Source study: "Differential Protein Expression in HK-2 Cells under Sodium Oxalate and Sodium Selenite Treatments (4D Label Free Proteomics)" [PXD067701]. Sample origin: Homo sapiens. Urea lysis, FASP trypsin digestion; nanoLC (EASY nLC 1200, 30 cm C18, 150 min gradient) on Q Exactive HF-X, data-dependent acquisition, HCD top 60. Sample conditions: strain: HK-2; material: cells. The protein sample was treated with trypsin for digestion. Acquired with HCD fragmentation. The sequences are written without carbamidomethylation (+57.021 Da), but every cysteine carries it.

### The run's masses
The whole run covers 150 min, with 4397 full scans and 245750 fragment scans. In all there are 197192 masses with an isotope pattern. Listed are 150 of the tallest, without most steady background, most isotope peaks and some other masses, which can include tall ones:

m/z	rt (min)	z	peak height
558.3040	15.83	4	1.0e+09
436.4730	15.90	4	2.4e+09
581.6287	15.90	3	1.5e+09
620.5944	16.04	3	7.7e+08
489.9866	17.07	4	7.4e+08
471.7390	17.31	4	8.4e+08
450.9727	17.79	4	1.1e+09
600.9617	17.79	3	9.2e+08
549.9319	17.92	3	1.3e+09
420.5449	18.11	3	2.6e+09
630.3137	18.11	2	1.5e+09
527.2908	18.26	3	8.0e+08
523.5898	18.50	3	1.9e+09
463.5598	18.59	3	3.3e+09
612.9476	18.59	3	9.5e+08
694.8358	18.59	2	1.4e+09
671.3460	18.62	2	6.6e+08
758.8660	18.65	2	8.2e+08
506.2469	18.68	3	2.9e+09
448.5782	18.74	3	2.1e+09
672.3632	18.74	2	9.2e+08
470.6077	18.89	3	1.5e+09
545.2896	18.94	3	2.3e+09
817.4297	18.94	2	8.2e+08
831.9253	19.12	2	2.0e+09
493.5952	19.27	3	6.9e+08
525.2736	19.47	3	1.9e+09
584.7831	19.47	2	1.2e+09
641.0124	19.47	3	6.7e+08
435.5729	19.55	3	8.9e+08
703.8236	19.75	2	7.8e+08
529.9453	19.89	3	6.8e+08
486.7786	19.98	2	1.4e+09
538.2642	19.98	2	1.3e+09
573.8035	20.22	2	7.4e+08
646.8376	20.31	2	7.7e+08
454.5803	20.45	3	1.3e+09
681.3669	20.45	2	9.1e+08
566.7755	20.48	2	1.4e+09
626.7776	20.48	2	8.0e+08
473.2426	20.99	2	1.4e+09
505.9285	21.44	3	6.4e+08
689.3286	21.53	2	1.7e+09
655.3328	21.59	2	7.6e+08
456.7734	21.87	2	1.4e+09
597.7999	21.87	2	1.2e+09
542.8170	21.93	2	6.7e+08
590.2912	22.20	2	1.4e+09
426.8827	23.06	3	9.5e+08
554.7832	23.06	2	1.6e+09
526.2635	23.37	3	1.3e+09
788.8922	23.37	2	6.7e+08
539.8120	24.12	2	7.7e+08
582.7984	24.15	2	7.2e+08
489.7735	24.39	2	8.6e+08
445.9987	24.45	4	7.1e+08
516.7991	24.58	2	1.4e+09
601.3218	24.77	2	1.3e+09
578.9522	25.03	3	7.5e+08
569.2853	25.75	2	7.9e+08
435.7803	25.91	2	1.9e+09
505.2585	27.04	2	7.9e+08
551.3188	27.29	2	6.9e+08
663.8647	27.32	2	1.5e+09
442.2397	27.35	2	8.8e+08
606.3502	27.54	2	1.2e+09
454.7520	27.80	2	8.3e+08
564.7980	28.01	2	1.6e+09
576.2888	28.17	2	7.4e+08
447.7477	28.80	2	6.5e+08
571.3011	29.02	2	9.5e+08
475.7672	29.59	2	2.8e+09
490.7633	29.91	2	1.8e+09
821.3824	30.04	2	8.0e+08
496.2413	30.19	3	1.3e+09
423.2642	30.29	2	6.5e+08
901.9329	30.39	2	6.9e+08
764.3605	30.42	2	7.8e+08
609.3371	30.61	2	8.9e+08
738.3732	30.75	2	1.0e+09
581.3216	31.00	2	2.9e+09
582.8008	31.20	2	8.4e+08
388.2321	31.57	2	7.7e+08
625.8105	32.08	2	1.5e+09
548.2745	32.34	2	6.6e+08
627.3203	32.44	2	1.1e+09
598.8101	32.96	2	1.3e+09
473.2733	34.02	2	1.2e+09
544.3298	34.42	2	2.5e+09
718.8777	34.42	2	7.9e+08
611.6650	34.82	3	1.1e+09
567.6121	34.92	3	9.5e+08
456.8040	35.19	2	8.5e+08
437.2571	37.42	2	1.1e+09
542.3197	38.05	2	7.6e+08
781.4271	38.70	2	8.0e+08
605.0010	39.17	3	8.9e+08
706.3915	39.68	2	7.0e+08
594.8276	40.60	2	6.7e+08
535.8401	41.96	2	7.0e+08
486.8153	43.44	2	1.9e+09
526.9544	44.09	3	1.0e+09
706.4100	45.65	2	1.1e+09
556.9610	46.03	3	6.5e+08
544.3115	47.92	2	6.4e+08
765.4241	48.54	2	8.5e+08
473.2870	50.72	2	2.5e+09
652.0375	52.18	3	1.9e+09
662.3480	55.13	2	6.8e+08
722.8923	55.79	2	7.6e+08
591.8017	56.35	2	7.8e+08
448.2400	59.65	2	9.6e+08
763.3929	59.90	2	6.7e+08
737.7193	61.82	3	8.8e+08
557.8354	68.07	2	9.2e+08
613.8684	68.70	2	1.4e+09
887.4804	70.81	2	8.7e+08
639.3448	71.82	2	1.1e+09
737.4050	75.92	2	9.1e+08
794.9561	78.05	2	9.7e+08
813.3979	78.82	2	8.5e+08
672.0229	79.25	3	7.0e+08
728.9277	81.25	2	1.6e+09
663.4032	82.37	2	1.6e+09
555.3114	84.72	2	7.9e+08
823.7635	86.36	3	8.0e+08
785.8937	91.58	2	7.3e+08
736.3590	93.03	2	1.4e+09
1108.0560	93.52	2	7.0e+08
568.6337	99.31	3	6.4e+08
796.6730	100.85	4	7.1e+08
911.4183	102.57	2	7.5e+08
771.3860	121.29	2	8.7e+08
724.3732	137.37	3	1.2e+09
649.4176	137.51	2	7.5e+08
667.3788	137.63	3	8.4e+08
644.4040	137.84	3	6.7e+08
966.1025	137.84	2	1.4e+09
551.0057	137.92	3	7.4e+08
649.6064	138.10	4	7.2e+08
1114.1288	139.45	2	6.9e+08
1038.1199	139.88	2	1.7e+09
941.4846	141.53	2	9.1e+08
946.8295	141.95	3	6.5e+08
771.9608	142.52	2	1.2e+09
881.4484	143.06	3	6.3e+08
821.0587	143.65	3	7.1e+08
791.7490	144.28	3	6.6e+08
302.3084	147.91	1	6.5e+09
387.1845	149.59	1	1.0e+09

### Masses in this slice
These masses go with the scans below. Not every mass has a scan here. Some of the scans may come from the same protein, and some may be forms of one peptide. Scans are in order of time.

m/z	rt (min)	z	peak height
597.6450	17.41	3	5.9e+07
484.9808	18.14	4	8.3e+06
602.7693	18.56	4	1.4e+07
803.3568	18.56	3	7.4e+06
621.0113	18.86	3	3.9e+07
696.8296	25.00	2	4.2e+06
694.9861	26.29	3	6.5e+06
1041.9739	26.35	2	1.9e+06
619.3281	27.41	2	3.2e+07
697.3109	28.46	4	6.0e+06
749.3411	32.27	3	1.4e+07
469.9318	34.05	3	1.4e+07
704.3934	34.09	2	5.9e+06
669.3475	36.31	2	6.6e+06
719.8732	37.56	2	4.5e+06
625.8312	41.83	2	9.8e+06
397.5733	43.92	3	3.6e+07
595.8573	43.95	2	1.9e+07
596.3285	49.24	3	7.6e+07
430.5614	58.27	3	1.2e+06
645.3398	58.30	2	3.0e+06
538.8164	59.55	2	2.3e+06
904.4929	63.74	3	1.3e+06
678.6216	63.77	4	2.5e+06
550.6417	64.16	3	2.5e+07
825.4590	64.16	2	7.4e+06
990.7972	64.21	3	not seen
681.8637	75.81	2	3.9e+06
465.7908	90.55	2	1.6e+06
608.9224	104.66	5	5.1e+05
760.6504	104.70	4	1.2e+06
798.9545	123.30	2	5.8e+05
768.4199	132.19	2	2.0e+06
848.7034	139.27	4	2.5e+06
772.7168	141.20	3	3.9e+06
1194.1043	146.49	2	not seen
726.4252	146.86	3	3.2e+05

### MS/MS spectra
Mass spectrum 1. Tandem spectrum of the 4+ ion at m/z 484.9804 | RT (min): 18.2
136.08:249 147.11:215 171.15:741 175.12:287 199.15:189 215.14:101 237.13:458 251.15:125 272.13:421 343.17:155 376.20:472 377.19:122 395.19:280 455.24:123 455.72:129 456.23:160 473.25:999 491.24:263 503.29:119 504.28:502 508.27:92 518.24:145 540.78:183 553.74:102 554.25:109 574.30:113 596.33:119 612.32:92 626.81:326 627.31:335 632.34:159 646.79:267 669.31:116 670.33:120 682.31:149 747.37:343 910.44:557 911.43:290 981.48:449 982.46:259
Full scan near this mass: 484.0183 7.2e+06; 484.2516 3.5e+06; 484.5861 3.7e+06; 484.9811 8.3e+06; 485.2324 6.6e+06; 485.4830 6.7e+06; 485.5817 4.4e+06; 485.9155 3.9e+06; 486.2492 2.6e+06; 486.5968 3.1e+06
Candidates, best first:
- AWHLAETEHCGATPSNR	90%
Source protein: Tumor necrosis factor receptor superfamily member 3 (LTBR, P36941)
Interpreted peaks:
m/z 175.12: y1
m/z 237.13: y4²⁺
m/z 343.17: y7-NH3²⁺
m/z 376.20: y3
m/z 395.19: b3
m/z 456.23: y4-NH3
m/z 473.25: y4
m/z 508.27: b4
m/z 574.30: y5
m/z 646.79: b11²⁺
m/z 682.31: b12²⁺

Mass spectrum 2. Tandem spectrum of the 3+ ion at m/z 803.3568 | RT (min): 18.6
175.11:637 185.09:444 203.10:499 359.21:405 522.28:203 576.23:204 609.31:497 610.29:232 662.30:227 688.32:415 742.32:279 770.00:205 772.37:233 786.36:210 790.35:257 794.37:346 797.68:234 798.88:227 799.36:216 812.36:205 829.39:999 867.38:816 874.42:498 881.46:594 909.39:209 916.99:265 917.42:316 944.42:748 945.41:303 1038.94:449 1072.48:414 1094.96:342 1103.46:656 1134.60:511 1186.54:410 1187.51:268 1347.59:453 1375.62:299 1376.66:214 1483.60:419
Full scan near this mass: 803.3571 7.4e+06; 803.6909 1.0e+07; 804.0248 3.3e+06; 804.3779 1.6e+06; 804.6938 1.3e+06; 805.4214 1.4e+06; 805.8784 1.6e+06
Candidates, best first:
- TTEDEVHICHNQDGYSYPSR	99%
Source protein: Low-density lipoprotein receptor (LDLR, P01130)
Interpreted peaks:
m/z 175.11: a2
m/z 185.09: b2-H2O
m/z 203.10: b2
m/z 359.21: y3
m/z 522.28: y4
m/z 576.23: b5
m/z 609.31: y5
m/z 662.30: y11²⁺
m/z 742.32: y12²⁺
m/z 772.37: y6
m/z 790.35: y13-NH3²⁺
m/z 797.68: prec-NH3³⁺
m/z 812.36: y7-NH3
m/z 829.39: y7
m/z 867.38: y14²⁺
m/z 944.42: y8
m/z 1038.94: y17²⁺
m/z 1072.48: y9
m/z 1094.96: y18-NH3²⁺
m/z 1103.46: y18²⁺
m/z 1186.54: y10
m/z 1483.60: y12

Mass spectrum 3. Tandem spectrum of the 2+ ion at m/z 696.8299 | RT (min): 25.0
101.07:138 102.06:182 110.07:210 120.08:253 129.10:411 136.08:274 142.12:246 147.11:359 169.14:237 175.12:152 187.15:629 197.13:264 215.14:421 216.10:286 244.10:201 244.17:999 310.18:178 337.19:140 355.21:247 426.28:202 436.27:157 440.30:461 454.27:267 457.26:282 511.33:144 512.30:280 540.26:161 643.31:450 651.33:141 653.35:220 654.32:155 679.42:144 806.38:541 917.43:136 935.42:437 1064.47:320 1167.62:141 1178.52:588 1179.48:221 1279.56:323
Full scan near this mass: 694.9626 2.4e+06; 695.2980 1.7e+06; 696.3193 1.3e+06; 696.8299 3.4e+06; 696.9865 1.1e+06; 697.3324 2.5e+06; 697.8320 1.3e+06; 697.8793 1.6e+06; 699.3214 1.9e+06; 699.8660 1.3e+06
Candidates, best first:
- ITNEEYGEFYK	99%
Source protein: Heat shock protein HSP 90-alpha (HSP90AA1, P07900)
Interpreted peaks:
m/z 102.06: immonium E
m/z 120.08: immonium F
m/z 129.10: y1-H2O
m/z 136.08: immonium Y
m/z 147.11: y1
m/z 187.15: a2
m/z 197.13: b2-H2O
m/z 215.14: b2
m/z 216.10: int. TN
m/z 244.10: int. NE
m/z 310.18: y2
m/z 643.31: y5
m/z 806.38: y6
m/z 935.42: y7
m/z 1064.47: y8
m/z 1178.52: y9
m/z 1279.56: y10

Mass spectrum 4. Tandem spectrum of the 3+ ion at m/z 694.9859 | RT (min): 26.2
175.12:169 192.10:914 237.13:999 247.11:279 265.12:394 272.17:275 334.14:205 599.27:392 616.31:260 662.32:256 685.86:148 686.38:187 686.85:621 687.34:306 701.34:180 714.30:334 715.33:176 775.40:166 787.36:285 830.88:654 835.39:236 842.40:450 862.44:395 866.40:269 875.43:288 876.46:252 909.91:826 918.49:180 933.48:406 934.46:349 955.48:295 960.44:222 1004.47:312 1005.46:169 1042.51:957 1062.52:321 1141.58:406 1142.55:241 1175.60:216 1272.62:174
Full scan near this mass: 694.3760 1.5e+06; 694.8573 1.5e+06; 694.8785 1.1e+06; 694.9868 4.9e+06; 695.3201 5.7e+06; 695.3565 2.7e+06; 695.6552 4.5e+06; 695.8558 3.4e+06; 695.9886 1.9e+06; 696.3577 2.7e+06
Candidates, best first:
- YTSASGDEMVSLKDYCTR	99%
Source protein: Heat shock protein HSP 90-alpha (HSP90AA1, P07900)
Interpreted peaks:
m/z 175.12: y1
m/z 237.13: a2
m/z 247.11: b2-H2O
m/z 265.12: b2
m/z 334.14: b3-H2O
m/z 599.27: y4
m/z 701.34: y11²⁺
m/z 714.30: y5
m/z 787.36: y13²⁺
m/z 830.88: y14²⁺
m/z 842.40: y6
m/z 866.40: y15²⁺
m/z 909.91: y16²⁺
m/z 955.48: y7
m/z 960.44: y17²⁺
m/z 1042.51: y8
m/z 1141.58: y9
m/z 1272.62: y10

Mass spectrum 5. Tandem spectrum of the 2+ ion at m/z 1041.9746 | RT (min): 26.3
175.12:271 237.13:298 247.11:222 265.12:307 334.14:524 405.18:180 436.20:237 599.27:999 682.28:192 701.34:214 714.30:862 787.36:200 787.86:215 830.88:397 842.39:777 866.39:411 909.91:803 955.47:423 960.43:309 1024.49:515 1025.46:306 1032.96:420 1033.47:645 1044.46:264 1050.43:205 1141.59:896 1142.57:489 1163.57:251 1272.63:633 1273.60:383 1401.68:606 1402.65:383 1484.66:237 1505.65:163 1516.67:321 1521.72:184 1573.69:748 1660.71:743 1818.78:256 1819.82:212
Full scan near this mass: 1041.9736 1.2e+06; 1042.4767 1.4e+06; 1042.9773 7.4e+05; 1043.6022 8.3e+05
Same neutral mass as scan 4, at another charge and at about the same time. The peaks in common include that scan's y9, y10, y11²⁺, y13²⁺, y14²⁺, y15²⁺, y16²⁺ and y17²⁺.
Candidates, best first:
- YTSASGDEMVSLKDYCTR	99%
Source protein: Heat shock protein HSP 90-alpha (HSP90AA1, P07900)
Interpreted peaks:
m/z 175.12: y1
m/z 237.13: a2
m/z 247.11: b2-H2O
m/z 265.12: b2
m/z 334.14: b3-H2O
m/z 405.18: b4-H2O
m/z 436.20: y3
m/z 599.27: y4
m/z 682.28: b7
m/z 701.34: y11²⁺
m/z 714.30: y5
m/z 787.36: y13²⁺
m/z 787.86: y13²⁺ 13C
m/z 830.88: y14²⁺
m/z 842.39: y6
m/z 866.39: y15²⁺
m/z 909.91: y16²⁺
m/z 955.47: y7
m/z 960.43: y17²⁺
m/z 1024.49: y8-H2O
m/z 1032.96: prec-H2O²⁺
m/z 1033.47: prec-NH3²⁺
m/z 1141.59: y9
m/z 1272.63: y10
m/z 1401.68: y11
m/z 1484.66: b14
m/z 1516.67: y12
m/z 1573.69: y13
m/z 1660.71: y14
m/z 1818.78: y16

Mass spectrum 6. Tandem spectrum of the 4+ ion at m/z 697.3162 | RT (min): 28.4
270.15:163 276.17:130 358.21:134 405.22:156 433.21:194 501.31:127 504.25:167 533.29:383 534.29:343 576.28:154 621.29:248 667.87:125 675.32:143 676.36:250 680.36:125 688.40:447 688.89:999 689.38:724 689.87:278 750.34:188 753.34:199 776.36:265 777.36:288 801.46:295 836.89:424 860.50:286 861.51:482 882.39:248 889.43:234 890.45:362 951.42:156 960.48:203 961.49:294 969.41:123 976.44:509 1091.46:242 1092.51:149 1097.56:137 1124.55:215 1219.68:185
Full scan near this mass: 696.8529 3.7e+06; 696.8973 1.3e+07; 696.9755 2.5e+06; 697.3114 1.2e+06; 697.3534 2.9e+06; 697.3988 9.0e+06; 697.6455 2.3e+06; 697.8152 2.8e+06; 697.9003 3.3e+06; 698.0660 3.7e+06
Candidates, best first: no reliable match

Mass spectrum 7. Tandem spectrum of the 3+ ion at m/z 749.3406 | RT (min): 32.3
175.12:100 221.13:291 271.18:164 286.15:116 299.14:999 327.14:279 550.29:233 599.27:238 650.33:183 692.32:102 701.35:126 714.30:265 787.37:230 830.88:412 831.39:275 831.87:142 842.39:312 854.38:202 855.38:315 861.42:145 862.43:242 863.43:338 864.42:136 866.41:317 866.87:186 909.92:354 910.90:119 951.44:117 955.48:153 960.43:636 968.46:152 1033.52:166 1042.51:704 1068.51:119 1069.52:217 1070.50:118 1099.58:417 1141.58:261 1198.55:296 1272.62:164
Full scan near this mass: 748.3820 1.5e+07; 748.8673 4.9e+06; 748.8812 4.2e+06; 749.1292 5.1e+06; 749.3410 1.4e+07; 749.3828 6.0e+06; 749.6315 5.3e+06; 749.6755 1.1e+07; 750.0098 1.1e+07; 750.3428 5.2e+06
Against scan 4, this peptide measures about 163.06 Da heavier. Recurring here: that scan's y8, y9, y10, y13²⁺, y14²⁺, y15²⁺, y16²⁺ and y17²⁺.
Candidates, best first:
- YYTSASGDEMVSLKDYCTR	99%
Source protein: Heat shock protein HSP 90-alpha (HSP90AA1, P07900)
Interpreted peaks:
m/z 175.12: y1
m/z 299.14: a2
m/z 327.14: b2
m/z 599.27: y4
m/z 692.32: y11-H2O²⁺
m/z 714.30: y5
m/z 787.37: y13²⁺
m/z 830.88: y14²⁺
m/z 842.39: y6
m/z 866.41: y15²⁺
m/z 909.92: y16²⁺
m/z 951.44: y17-H2O²⁺
m/z 955.48: y7
m/z 960.43: y17²⁺
m/z 1042.51: y8
m/z 1141.58: y9
m/z 1272.62: y10

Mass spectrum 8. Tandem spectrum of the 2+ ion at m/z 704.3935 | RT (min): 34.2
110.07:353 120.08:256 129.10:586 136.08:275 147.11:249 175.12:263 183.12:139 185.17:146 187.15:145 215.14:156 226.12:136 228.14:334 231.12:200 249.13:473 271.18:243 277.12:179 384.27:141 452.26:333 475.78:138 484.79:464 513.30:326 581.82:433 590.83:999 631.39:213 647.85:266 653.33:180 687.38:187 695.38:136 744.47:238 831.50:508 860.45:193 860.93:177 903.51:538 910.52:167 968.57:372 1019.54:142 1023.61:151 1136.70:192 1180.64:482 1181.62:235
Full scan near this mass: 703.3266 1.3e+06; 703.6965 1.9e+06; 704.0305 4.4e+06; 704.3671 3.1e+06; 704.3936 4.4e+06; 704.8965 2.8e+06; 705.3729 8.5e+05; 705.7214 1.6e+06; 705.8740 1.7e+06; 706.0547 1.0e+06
Candidates, best first:
- INPDHSIIETLR	99%
Source protein: Heat shock protein HSP 90-alpha (HSP90AA1, P07900)
Interpreted peaks:
m/z 110.07: immonium H
m/z 175.12: y1
m/z 187.15: int. TL-CO
m/z 215.14: int. TL
m/z 228.14: b2
m/z 271.18: y2-NH3
m/z 475.78: y8-H2O²⁺
m/z 484.79: y8²⁺
m/z 581.82: y10-H2O²⁺
m/z 590.83: y10²⁺
m/z 631.39: y5
m/z 647.85: y11²⁺
m/z 695.38: prec-H2O²⁺
m/z 744.47: y6
m/z 831.50: y7
m/z 968.57: y8
m/z 1019.54: b9
m/z 1180.64: y10

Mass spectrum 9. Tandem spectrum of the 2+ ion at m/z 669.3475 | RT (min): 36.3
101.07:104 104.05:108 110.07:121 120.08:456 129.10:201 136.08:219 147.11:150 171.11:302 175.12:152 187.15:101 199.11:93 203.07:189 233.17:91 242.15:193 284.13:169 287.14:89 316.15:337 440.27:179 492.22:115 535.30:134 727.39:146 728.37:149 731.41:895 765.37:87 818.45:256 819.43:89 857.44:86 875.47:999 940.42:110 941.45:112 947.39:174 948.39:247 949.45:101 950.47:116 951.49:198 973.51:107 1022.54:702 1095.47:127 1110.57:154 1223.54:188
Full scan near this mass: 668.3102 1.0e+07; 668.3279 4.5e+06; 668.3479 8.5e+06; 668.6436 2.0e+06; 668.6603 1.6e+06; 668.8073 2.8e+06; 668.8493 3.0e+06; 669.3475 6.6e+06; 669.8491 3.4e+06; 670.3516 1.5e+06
Candidates, best first:
- SDIFGSPVTATSR	99%
Source protein: Jupiter microtubule associated homolog 2 (JPT2, Q9H910)
Interpreted peaks:
m/z 120.08: immonium F
m/z 175.12: y1
m/z 203.07: b2
m/z 316.15: b3
m/z 731.41: y7
m/z 818.45: y8
m/z 875.47: y9
m/z 1022.54: y10

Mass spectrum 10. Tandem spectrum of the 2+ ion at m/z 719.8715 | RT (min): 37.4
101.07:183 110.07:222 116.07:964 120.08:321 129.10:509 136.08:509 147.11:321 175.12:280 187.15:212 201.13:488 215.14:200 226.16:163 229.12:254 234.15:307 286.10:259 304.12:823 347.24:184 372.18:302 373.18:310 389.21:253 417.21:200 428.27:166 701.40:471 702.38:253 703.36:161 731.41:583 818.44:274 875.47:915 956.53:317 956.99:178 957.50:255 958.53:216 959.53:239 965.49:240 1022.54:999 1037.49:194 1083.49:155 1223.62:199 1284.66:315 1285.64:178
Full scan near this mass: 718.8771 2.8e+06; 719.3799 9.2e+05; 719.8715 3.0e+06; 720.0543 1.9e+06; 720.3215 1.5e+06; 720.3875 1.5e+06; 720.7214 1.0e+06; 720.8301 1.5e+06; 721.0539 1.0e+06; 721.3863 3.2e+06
Relative to scan 9, the neutral mass is about 101.05 Da heavier. The peaks in common include that scan's y1, y7, y8, y9 and y10. Shifted by that mass: scan 9's b2 to 304.12 (b3 here), b3 to 417.21 (b4 here).
Candidates, best first:
- TSDIFGSPVTATSR	90%
Source protein: Jupiter microtubule associated homolog 2 (JPT2, Q9H910)
Interpreted peaks:
m/z 120.08: immonium F
m/z 175.12: y1
m/z 304.12: b3
m/z 389.21: a4
m/z 417.21: b4
m/z 731.41: y7
m/z 818.44: y8
m/z 875.47: y9
m/z 1022.54: y10

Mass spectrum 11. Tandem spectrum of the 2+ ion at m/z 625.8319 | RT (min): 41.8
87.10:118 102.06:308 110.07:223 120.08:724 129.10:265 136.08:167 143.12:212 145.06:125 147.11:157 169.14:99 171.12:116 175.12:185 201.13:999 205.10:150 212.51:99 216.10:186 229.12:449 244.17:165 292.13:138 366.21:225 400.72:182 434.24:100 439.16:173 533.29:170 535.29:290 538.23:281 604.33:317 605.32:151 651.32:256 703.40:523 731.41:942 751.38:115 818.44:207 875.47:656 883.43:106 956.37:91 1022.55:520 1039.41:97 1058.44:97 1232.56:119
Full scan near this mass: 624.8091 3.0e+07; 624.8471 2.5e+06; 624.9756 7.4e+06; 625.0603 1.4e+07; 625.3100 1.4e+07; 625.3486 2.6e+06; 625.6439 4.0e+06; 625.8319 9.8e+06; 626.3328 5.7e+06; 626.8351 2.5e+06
Relative to scan 9, the neutral mass is about 87.03 Da lighter. Recurring here: scan 9's y1, y7, y8, y9 and y10. Shifted by that mass: scan 9's b3 to 229.12 (b2 here).
Candidates, best first:
- DIFGSPVTATSR	99%
Source protein: Jupiter microtubule associated homolog 2 (JPT2, Q9H910)
Interpreted peaks:
m/z 120.08: immonium F
m/z 145.06: int. GS
m/z 175.12: y1
m/z 201.13: a2
m/z 205.10: int. FG
m/z 229.12: b2
m/z 292.13: int. FGS
m/z 366.21: y7²⁺
m/z 400.72: y8-H2O²⁺
m/z 434.24: y4
m/z 535.29: y5
m/z 731.41: y7
m/z 818.44: y8
m/z 875.47: y9
m/z 1022.55: y10

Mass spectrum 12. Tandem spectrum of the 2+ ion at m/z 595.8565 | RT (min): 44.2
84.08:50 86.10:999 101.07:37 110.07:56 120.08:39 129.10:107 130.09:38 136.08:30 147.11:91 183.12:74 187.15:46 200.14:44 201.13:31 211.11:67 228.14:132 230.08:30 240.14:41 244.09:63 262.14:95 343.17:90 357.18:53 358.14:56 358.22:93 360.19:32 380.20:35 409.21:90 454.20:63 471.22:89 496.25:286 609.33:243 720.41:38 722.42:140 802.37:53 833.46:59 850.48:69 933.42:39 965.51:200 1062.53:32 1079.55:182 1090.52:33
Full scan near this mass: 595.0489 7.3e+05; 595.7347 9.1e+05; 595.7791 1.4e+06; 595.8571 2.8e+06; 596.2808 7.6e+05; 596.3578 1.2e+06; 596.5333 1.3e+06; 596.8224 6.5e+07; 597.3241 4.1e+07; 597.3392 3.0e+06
Candidates, best first:
- ELHINLIPNK	90%
Source protein: Heat shock protein HSP 90-alpha (HSP90AA1, P07900) (or a close relative)
Interpreted peaks:
m/z 84.08: immonium K-NH3
m/z 86.10: immonium L/I
m/z 110.07: immonium H
m/z 129.10: y1-H2O
m/z 130.09: y1-NH3
m/z 147.11: y1
m/z 358.22: y3
m/z 380.20: b3
m/z 720.41: b6

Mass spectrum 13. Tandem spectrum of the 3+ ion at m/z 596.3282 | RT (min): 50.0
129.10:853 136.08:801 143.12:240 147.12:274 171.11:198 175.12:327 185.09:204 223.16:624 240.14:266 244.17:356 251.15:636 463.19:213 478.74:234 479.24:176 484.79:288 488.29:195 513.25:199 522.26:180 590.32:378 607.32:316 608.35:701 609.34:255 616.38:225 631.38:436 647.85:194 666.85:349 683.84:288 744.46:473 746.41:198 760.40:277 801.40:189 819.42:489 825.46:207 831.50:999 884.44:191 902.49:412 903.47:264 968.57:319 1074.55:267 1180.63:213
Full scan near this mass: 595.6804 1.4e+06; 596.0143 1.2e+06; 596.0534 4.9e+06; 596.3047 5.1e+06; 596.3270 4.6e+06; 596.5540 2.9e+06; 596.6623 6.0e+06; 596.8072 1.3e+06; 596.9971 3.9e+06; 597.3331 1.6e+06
Compared with scan 8, the neutral mass is about 379.19 Da heavier. The peaks in common include that scan's y1, y5, y6, y7, y8, y8²⁺, y10 and y11²⁺. Shifted by that mass: that scan's b2 to 607.32 (b5 here).
Candidates, best first:
- HLEINPDHSIIETLR	99%
Source protein: Heat shock protein HSP 90-alpha (HSP90AA1, P07900)
Interpreted peaks:
m/z 175.12: y1
m/z 223.16: a2
m/z 251.15: b2
m/z 478.74: b8²⁺
m/z 484.79: y8²⁺
m/z 513.25: b9-H2O²⁺
m/z 522.26: b9²⁺
m/z 590.32: prec-H2O³⁺
m/z 607.32: b5
m/z 631.38: y5
m/z 647.85: y11²⁺
m/z 744.46: y6
m/z 760.40: y13-NH3²⁺
m/z 801.40: b7-H2O
m/z 819.42: b7
m/z 825.46: y14²⁺
m/z 831.50: y7
m/z 968.57: y8
m/z 1180.63: y10

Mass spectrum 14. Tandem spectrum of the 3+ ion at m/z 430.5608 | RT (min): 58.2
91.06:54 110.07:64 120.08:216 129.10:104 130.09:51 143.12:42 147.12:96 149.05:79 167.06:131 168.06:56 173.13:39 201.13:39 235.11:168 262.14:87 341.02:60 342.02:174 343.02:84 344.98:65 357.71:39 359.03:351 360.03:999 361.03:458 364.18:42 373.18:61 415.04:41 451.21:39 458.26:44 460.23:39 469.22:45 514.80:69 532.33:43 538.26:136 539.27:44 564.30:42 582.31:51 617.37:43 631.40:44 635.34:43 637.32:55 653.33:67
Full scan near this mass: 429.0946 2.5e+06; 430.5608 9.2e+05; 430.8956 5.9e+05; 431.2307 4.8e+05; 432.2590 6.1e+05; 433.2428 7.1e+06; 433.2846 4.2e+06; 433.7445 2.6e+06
Candidates, best first:
- HPFSLAVFEDK	99%
Source protein: Low-density lipoprotein receptor (LDLR, P01130)
Interpreted peaks:
m/z 110.07: immonium H
m/z 120.08: immonium F
m/z 129.10: y1-H2O
m/z 130.09: y1-NH3
m/z 147.12: y1
m/z 235.11: b2
m/z 262.14: y2
m/z 364.18: b3-H2O
m/z 373.18: y3-H2O
m/z 451.21: b4-H2O
m/z 469.22: b4
m/z 538.26: y4
m/z 564.30: b5-H2O
m/z 582.31: b5
m/z 635.34: b6-H2O
m/z 637.32: y5
m/z 653.33: b6

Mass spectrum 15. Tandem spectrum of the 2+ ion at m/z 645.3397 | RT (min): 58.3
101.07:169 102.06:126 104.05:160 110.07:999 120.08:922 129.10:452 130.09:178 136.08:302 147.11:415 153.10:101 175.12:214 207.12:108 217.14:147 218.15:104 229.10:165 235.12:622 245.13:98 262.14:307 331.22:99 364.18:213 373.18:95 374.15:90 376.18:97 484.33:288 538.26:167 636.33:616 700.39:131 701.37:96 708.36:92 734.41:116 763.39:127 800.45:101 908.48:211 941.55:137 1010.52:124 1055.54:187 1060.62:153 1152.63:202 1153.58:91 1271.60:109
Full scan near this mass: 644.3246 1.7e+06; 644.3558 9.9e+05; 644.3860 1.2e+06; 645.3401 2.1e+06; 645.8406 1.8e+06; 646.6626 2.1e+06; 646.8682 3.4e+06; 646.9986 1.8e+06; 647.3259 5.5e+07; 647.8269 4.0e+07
Same neutral mass as scan 14, at another charge and at about the same time. Shared peaks include that scan's b2, y1, y2 and y4.
Candidates, best first:
- HPFSLAVFEDK	99%
Source protein: Low-density lipoprotein receptor (LDLR, P01130)
Interpreted peaks:
m/z 102.06: immonium E
m/z 110.07: immonium H
m/z 120.08: immonium F
m/z 129.10: y1-H2O
m/z 130.09: y1-NH3
m/z 147.11: y1
m/z 217.14: int. PF-CO
m/z 235.12: b2
m/z 245.13: int. PF
m/z 262.14: y2
m/z 364.18: b3-H2O
m/z 373.18: y3-H2O
m/z 538.26: y4
m/z 636.33: prec-H2O²⁺
m/z 708.36: y6
m/z 734.41: b7-H2O
m/z 908.48: y8
m/z 1010.52: b9-H2O
m/z 1055.54: y9

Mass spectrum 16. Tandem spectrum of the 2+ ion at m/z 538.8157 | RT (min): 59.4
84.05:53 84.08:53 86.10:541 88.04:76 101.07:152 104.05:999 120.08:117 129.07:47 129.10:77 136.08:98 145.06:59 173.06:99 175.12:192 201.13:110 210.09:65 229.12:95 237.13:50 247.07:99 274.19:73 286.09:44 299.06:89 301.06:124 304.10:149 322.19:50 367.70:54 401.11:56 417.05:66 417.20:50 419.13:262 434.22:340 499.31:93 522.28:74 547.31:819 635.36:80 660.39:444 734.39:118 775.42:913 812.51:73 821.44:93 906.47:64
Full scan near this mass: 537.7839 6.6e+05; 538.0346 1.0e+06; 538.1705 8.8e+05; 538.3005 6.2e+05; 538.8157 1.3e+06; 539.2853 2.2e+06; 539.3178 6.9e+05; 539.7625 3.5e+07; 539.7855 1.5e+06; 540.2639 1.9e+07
Candidates, best first:
- YTSLIPNLR	40%
Source protein: Low-density lipoprotein receptor (LDLR, P01130), if the peptide is right
Interpreted peaks:
m/z 86.10: immonium L/I
m/z 136.08: immonium Y
m/z 175.12: y1
m/z 237.13: a2
m/z 499.31: y4
m/z 812.51: y7

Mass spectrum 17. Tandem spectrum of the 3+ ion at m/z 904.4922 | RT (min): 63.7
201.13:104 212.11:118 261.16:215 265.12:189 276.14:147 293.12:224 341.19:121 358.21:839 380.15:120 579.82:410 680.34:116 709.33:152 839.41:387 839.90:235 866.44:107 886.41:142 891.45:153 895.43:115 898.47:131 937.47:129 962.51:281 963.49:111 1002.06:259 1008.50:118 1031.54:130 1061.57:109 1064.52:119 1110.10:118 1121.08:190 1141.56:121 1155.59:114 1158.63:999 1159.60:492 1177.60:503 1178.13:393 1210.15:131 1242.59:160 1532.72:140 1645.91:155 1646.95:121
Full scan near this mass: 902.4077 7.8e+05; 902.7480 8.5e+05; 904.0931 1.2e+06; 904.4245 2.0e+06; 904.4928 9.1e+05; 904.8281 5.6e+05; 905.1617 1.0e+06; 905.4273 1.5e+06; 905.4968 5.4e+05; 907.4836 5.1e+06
Candidates, best first:
- YESLTDPSKLDSGKELHINLIPNK	90%
Source protein: Heat shock protein HSP 90-alpha (HSP90AA1, P07900) (or a close relative)
Interpreted peaks:
m/z 261.16: y2
m/z 265.12: a2
m/z 293.12: b2
m/z 358.21: y3
m/z 380.15: b3
m/z 898.47: prec-H2O³⁺
m/z 1002.06: y18²⁺
m/z 1064.52: b19²⁺
m/z 1110.10: y20²⁺
m/z 1121.08: b20²⁺
m/z 1177.60: b21²⁺
m/z 1210.15: y22²⁺

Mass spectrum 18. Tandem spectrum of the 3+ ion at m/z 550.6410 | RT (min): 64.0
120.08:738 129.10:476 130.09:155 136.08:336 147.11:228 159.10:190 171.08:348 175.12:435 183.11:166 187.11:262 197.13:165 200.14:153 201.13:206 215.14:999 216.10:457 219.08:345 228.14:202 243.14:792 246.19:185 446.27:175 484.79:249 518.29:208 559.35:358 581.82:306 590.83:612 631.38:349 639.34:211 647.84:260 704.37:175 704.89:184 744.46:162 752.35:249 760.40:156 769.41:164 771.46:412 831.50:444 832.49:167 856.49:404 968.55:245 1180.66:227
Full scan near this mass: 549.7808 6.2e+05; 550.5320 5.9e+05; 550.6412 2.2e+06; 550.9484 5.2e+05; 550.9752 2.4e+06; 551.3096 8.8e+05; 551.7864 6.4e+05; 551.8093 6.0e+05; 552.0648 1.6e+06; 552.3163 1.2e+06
Relative to scan 13, this peptide measures about 137.06 Da lighter. Recurring here: that scan's y1, y5, y6, y7, y8, y8²⁺, y10 and y11²⁺.
Candidates, best first:
- LEINPDHSIIETLR	99%
Source protein: Heat shock protein HSP 90-alpha (HSP90AA1, P07900)
Interpreted peaks:
m/z 175.12: y1
m/z 183.11: int. SI-H2O
m/z 200.14: int. IN-CO
m/z 201.13: int. SI
m/z 215.14: a2
m/z 228.14: int. IN
m/z 243.14: b2
m/z 484.79: y8²⁺
m/z 518.29: y4
m/z 581.82: y10-H2O²⁺
m/z 590.83: y10²⁺
m/z 631.38: y5
m/z 639.34: y11-NH3²⁺
m/z 647.84: y11²⁺
m/z 704.37: y12²⁺
m/z 744.46: y6
m/z 760.40: y13-NH3²⁺
m/z 831.50: y7
m/z 968.55: y8
m/z 1180.66: y10

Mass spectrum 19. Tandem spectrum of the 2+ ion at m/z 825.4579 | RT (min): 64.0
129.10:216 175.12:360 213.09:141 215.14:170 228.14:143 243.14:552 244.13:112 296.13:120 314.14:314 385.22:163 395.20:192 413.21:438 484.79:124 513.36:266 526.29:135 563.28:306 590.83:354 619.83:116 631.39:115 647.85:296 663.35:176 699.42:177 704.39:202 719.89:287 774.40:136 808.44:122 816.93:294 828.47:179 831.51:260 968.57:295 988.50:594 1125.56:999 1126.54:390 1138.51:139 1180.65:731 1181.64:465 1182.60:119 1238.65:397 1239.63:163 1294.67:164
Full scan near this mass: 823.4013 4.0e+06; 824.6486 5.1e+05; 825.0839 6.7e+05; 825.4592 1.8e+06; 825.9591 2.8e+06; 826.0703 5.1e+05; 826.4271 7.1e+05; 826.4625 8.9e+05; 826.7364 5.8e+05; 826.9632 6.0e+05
The same neutral mass as scan 18, at another charge and at about the same time. The peaks in common include that scan's y1, y5, y7, y8, y8²⁺, y10, y10²⁺ and y11²⁺.
Candidates, best first:
- LEINPDHSIIETLR	99%
Source protein: Heat shock protein HSP 90-alpha (HSP90AA1, P07900)
Interpreted peaks:
m/z 175.12: y1
m/z 215.14: a2
m/z 243.14: b2
m/z 484.79: y8²⁺
m/z 590.83: y10²⁺
m/z 631.39: y5
m/z 647.85: y11²⁺
m/z 663.35: int. PDHSII
m/z 704.39: y12²⁺
m/z 831.51: y7
m/z 968.57: y8
m/z 1180.65: y10

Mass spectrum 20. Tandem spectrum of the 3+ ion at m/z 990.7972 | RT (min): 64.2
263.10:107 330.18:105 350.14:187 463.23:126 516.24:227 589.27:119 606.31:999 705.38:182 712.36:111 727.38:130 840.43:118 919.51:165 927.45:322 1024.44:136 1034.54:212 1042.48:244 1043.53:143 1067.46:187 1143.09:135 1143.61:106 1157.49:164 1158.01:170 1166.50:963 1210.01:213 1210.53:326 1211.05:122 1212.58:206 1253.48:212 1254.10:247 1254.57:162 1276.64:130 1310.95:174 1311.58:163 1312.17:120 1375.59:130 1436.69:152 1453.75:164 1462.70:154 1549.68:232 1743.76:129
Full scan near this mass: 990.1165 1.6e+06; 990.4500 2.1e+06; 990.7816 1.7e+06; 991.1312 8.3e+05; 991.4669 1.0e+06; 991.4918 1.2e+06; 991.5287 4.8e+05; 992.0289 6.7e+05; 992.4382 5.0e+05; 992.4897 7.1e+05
Candidates, best first:
- MKPTHTMVNCWFCNQDTLVPYGNR isolated at M+1	60%
Source protein: Transmembrane protein 201 (TMEM201, Q5SNT2), if the peptide is right
Interpreted peaks:
m/z 606.31: y5
m/z 705.38: y6
m/z 919.51: y8
m/z 1034.54: y9
m/z 1067.46: b17-H2O²⁺
m/z 1276.64: y11
m/z 1436.69: y12

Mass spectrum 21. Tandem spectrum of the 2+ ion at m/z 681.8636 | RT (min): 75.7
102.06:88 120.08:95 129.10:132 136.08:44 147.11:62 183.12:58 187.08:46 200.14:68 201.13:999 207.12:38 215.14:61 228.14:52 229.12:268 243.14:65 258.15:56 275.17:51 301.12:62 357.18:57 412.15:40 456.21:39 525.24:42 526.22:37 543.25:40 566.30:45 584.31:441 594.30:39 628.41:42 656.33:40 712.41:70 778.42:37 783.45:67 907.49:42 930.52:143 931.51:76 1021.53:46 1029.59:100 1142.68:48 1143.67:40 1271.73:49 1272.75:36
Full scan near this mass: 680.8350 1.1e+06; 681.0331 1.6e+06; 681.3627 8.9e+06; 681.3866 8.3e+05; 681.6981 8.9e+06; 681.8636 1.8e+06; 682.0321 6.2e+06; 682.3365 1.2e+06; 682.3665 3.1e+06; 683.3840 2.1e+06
Candidates, best first:
- DIINEAIFSANR	30%
Source protein: Low-density lipoprotein receptor (LDLR, P01130), if the peptide is right
Interpreted peaks:
m/z 102.06: immonium E
m/z 120.08: immonium F
m/z 201.13: a2
m/z 229.12: b2
m/z 594.30: y5
m/z 656.33: b6
m/z 778.42: y7

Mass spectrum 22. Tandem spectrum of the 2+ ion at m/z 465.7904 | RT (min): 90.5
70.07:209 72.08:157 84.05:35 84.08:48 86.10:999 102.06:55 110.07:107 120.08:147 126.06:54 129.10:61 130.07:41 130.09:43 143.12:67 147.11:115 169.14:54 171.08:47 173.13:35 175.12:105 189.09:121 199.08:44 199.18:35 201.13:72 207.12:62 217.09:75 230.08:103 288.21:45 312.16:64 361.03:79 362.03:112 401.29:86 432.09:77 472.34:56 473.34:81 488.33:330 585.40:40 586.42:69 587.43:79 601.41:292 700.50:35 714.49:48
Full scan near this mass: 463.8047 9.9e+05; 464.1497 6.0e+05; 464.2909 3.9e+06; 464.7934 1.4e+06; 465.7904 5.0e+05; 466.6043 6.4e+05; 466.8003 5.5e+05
Candidates, best first: no peptide assigned

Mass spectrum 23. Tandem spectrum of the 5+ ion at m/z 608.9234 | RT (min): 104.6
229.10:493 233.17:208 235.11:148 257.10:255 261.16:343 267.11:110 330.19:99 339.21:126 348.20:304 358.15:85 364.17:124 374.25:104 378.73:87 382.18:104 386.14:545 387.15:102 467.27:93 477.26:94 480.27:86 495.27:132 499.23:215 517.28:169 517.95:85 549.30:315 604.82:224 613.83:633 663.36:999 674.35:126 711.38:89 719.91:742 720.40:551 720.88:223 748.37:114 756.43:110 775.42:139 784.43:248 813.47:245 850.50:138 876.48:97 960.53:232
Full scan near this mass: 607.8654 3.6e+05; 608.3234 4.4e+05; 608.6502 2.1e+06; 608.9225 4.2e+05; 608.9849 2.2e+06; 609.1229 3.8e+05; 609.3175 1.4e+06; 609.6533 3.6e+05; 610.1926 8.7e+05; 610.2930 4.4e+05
Candidates, best first: not identified

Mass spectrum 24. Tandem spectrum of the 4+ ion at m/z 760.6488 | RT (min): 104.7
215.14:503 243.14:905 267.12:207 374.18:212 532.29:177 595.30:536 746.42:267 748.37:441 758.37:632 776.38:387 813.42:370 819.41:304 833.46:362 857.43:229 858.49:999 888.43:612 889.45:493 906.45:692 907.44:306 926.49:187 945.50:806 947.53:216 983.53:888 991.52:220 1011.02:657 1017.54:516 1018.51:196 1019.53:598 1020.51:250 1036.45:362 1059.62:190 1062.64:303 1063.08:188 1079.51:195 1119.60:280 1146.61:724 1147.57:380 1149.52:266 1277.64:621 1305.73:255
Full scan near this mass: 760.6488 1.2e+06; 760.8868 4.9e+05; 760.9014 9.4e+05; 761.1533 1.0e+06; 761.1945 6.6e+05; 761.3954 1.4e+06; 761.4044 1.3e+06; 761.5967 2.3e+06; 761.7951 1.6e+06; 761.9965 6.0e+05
Candidates, best first:
- RDFLSEASIMGQFDHPNVIHLEGVVTK	90%
Source protein: Ephrin type-B receptor 2 (EPHB2, P29323)
Interpreted peaks:
m/z 215.14: y4-NH3²⁺
m/z 243.14: int. LE
m/z 532.29: b4
m/z 595.30: b11-H2O²⁺
m/z 748.37: b6
m/z 819.41: b7
m/z 888.43: b8-H2O
m/z 906.45: b8
m/z 907.44: b16-H2O²⁺
m/z 945.50: y17²⁺
m/z 1011.02: y18²⁺
m/z 1019.53: b9
m/z 1079.51: b19²⁺
m/z 1146.61: y21²⁺
m/z 1305.73: y12

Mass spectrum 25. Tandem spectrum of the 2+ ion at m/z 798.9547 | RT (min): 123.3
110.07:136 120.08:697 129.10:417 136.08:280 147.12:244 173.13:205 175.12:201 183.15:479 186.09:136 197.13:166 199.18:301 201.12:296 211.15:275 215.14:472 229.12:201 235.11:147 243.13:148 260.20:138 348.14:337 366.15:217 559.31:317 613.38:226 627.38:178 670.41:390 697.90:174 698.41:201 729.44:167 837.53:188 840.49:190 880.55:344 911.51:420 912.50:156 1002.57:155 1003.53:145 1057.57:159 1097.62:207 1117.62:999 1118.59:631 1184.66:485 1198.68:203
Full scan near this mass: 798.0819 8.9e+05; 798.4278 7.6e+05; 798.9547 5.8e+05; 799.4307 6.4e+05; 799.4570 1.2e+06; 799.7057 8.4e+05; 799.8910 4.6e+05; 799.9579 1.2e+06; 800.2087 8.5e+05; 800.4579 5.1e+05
Candidates, best first:
- MAPLSSGINLPLLDR	85%
Source protein: Ephrin type-B receptor 2 (EPHB2, P29323)
Interpreted peaks:
m/z 175.12: y1
m/z 613.38: y5
m/z 697.90: y13²⁺
m/z 698.41: y13²⁺ 13C
m/z 840.49: y7
m/z 1097.62: y10
m/z 1184.66: y11

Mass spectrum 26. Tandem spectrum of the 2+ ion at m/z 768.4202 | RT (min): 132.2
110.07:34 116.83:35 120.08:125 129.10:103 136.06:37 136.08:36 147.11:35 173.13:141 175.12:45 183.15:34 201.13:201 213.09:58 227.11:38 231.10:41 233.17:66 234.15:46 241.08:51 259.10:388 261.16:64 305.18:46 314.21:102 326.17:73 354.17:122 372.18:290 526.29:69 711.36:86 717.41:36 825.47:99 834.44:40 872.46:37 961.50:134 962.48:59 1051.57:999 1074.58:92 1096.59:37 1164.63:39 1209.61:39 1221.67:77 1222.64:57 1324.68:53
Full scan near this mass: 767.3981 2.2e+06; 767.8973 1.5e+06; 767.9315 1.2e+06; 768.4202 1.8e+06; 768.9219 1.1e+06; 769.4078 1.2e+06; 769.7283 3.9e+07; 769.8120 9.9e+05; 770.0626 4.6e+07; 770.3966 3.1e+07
Candidates, best first:
- EELIPEYLNFIR	75%
Source protein: Heat shock protein HSP 90-alpha (HSP90AA1, P07900) (or a close relative), if the peptide is right
Interpreted peaks:
m/z 120.08: immonium F
m/z 136.08: immonium Y
m/z 175.12: y1
m/z 227.11: int. PE
m/z 231.10: a2
m/z 233.17: int. FI-CO
m/z 241.08: b2-H2O
m/z 259.10: b2
m/z 261.16: int. FI
m/z 354.17: b3-H2O
m/z 372.18: b3
m/z 526.29: y8²⁺
m/z 711.36: b6
m/z 825.47: y6
m/z 1051.57: y8
m/z 1164.63: y9

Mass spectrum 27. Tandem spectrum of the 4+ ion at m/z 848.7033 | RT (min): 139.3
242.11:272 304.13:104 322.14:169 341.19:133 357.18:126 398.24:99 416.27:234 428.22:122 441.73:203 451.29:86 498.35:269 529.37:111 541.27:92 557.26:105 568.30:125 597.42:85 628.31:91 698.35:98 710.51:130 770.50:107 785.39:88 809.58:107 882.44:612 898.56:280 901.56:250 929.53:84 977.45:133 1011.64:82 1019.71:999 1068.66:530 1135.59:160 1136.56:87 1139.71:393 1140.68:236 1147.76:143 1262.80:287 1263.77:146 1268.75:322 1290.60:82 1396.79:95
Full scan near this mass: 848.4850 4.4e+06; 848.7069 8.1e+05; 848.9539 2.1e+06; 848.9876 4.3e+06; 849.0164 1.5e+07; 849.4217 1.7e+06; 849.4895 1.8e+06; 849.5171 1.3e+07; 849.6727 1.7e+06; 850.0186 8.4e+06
Candidates, best first:
- RFEETGQELAELLEEEKLSCVPVLIFANK	60%
Source protein: ADP-ribosylation factor-like protein 3 (ARL3, P36405), if the peptide is right
Interpreted peaks:
m/z 451.29: y8²⁺
m/z 901.56: y8
m/z 1290.60: b11

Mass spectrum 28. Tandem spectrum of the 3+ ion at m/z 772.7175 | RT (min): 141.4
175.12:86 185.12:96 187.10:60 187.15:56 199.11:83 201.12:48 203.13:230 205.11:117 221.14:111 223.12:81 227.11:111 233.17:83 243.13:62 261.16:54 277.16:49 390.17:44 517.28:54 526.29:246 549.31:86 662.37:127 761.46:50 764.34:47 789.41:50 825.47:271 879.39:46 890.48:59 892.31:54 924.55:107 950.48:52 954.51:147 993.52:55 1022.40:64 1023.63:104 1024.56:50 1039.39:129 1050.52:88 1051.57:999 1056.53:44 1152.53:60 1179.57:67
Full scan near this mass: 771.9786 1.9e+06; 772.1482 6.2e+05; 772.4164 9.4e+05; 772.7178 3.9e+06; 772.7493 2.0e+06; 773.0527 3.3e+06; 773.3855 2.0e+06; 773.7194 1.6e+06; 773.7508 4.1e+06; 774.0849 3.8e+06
Candidates, best first:
- FIMDNCEELIPEYLNFIR	90%
Source protein: Heat shock protein HSP 90-alpha (HSP90AA1, P07900)
Interpreted peaks:
m/z 175.12: y1
m/z 199.11: int. PE-CO
m/z 227.11: int. PE
m/z 233.17: a2
m/z 243.13: int. EL
m/z 261.16: b2
m/z 390.17: int. PEY
m/z 517.28: y8-H2O²⁺
m/z 526.29: y8²⁺
m/z 549.31: y4
m/z 825.47: y6
m/z 954.51: y7
m/z 1039.39: b8
m/z 1051.57: y8

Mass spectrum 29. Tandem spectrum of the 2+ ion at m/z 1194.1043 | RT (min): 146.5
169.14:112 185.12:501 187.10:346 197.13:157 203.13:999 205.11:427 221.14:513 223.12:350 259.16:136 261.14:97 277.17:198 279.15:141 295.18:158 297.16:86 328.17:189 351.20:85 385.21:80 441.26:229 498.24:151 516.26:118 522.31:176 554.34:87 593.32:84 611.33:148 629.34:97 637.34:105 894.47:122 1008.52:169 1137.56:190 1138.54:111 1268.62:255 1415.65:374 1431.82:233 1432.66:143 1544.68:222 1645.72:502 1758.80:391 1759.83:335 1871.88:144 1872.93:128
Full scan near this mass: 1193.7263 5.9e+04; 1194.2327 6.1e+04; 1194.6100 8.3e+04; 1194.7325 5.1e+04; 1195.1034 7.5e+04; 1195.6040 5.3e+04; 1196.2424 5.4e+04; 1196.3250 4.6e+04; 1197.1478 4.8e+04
Candidates, best first:
- STPVMIITEFMENGSLDSFLR	99%
Source protein: Ephrin type-B receptor 2 (EPHB2, P29323)
Interpreted peaks:
m/z 328.17: int. PVM
m/z 385.21: b4
m/z 498.24: b5-H2O
m/z 516.26: b5
m/z 522.31: y4
m/z 554.34: int. PVMII
m/z 611.33: b6-H2O
m/z 629.34: b6
m/z 637.34: y5
m/z 894.47: y8
m/z 1008.52: y9
m/z 1137.56: y10
m/z 1268.62: y11
m/z 1415.65: y12
m/z 1544.68: y13
m/z 1645.72: y14

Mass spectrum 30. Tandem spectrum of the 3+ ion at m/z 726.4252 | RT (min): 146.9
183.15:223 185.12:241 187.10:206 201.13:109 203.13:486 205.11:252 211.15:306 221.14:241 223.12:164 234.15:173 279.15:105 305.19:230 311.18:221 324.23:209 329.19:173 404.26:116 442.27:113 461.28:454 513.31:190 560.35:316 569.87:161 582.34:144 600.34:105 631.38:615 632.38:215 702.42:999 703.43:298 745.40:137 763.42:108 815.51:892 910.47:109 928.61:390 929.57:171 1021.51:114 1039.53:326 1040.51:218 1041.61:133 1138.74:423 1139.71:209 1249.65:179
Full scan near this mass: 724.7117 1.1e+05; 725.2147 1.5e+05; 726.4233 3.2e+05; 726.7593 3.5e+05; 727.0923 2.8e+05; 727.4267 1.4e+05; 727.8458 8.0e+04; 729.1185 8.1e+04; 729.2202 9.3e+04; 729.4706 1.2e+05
Candidates, best first:
- VTQLASYFEPLILAAVGVASK	99%
Source protein: Talin-2 (TLN2, Q9Y4G6)
Interpreted peaks:
m/z 183.15: int. PL-CO
m/z 201.13: b2
m/z 211.15: int. PL
m/z 234.15: y2
m/z 305.19: y3
m/z 311.18: b3-H2O
m/z 324.23: int. PLI
m/z 329.19: b3
m/z 404.26: y4
m/z 442.27: b4
m/z 461.28: y5
m/z 513.31: b5
m/z 560.35: y6
m/z 569.87: y12²⁺
m/z 582.34: b6-H2O
m/z 600.34: b6
m/z 631.38: y7
m/z 702.42: y8
m/z 745.40: b7-H2O
m/z 763.42: b7
m/z 815.51: y9
m/z 910.47: b8
m/z 928.61: y10
m/z 1021.51: b9-H2O
m/z 1039.53: b9
m/z 1138.74: y12
m/z 1249.65: b11

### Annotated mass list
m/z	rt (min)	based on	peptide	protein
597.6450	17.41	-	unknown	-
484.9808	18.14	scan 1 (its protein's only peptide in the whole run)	AWHLAETEHCGATPSNR	LTBR (rests on one peptide)
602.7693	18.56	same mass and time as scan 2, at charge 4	TTEDEVHICHNQDGYSYPSR	LDLR
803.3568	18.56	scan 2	TTEDEVHICHNQDGYSYPSR	LDLR
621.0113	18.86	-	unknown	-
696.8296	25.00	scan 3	ITNEEYGEFYK	HSP90AA1
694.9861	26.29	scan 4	YTSASGDEMVSLKDYCTR	HSP90AA1
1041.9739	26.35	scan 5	YTSASGDEMVSLKDYCTR	HSP90AA1
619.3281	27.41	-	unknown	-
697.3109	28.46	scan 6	unknown	-
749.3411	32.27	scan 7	YYTSASGDEMVSLKDYCTR	HSP90AA1
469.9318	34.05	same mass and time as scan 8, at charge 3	INPDHSIIETLR	HSP90AA1
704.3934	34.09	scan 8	INPDHSIIETLR	HSP90AA1
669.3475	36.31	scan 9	SDIFGSPVTATSR	JPT2
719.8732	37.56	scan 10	TSDIFGSPVTATSR	JPT2
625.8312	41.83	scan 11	DIFGSPVTATSR	JPT2
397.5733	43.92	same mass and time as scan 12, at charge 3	ELHINLIPNK	HSP90AA1 (or a close relative)
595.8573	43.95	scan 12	ELHINLIPNK	HSP90AA1 (or a close relative)
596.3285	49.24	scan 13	HLEINPDHSIIETLR	HSP90AA1
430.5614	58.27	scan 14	HPFSLAVFEDK	LDLR
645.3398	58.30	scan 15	HPFSLAVFEDK	LDLR
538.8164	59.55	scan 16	YTSLIPNLR (only a guess)	LDLR, if the peptide is right
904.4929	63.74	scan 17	YESLTDPSKLDSGKELHINLIPNK	HSP90AA1 (or a close relative)
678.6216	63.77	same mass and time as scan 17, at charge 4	YESLTDPSKLDSGKELHINLIPNK	HSP90AA1 (or a close relative)
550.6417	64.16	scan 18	LEINPDHSIIETLR	HSP90AA1
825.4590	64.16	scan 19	LEINPDHSIIETLR	HSP90AA1
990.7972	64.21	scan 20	MKPTHTMVNCWFCNQDTLVPYGNR isolated at M+1 (uncertain)	TMEM201, if the peptide is right
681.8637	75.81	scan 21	DIINEAIFSANR (only a guess)	LDLR, if the peptide is right
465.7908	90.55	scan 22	unknown	-
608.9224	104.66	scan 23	unknown	-
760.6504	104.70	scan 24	RDFLSEASIMGQFDHPNVIHLEGVVTK	EPHB2
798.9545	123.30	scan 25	MAPLSSGINLPLLDR	EPHB2
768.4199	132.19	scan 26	EELIPEYLNFIR (uncertain)	HSP90AA1 (or a close relative), if the peptide is right
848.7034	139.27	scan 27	RFEETGQELAELLEEEKLSCVPVLIFANK (uncertain)	ARL3, if the peptide is right
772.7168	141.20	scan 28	FIMDNCEELIPEYLNFIR	HSP90AA1
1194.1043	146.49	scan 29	STPVMIITEFMENGSLDSFLR	EPHB2
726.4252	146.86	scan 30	VTQLASYFEPLILAAVGVASK	TLN2

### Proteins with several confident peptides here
- Scans 2, 14 and 15: 2 peptides of Low-density lipoprotein receptor (LDLR, P01130). These scans cover residues 607-617 and 831-850 of its 860 residues. Scans 16 and 21 may belong here too.
- Scans 3, 4, 5, 7, 8, 12, 13, 17, 18, 19 and 28: 9 peptides of Heat shock protein HSP 90-alpha (HSP90AA1, P07900). These scans cover residues 61-84, 304-314, 369-386, 465-483 and 633-647 of its 732 residues. 2 of the peptides could also come from a close relative. Scan 26 may belong here too.
- Scans 9, 10 and 11: 3 peptides of Jupiter microtubule associated homolog 2 (JPT2, Q9H910). These scans cover residues 91-104 of its 190 residues.
- Scans 24, 25 and 29: 3 peptides of Ephrin type-B receptor 2 (EPHB2, P29323). These scans cover residues 665-712 and 893-907 of its 1055 residues.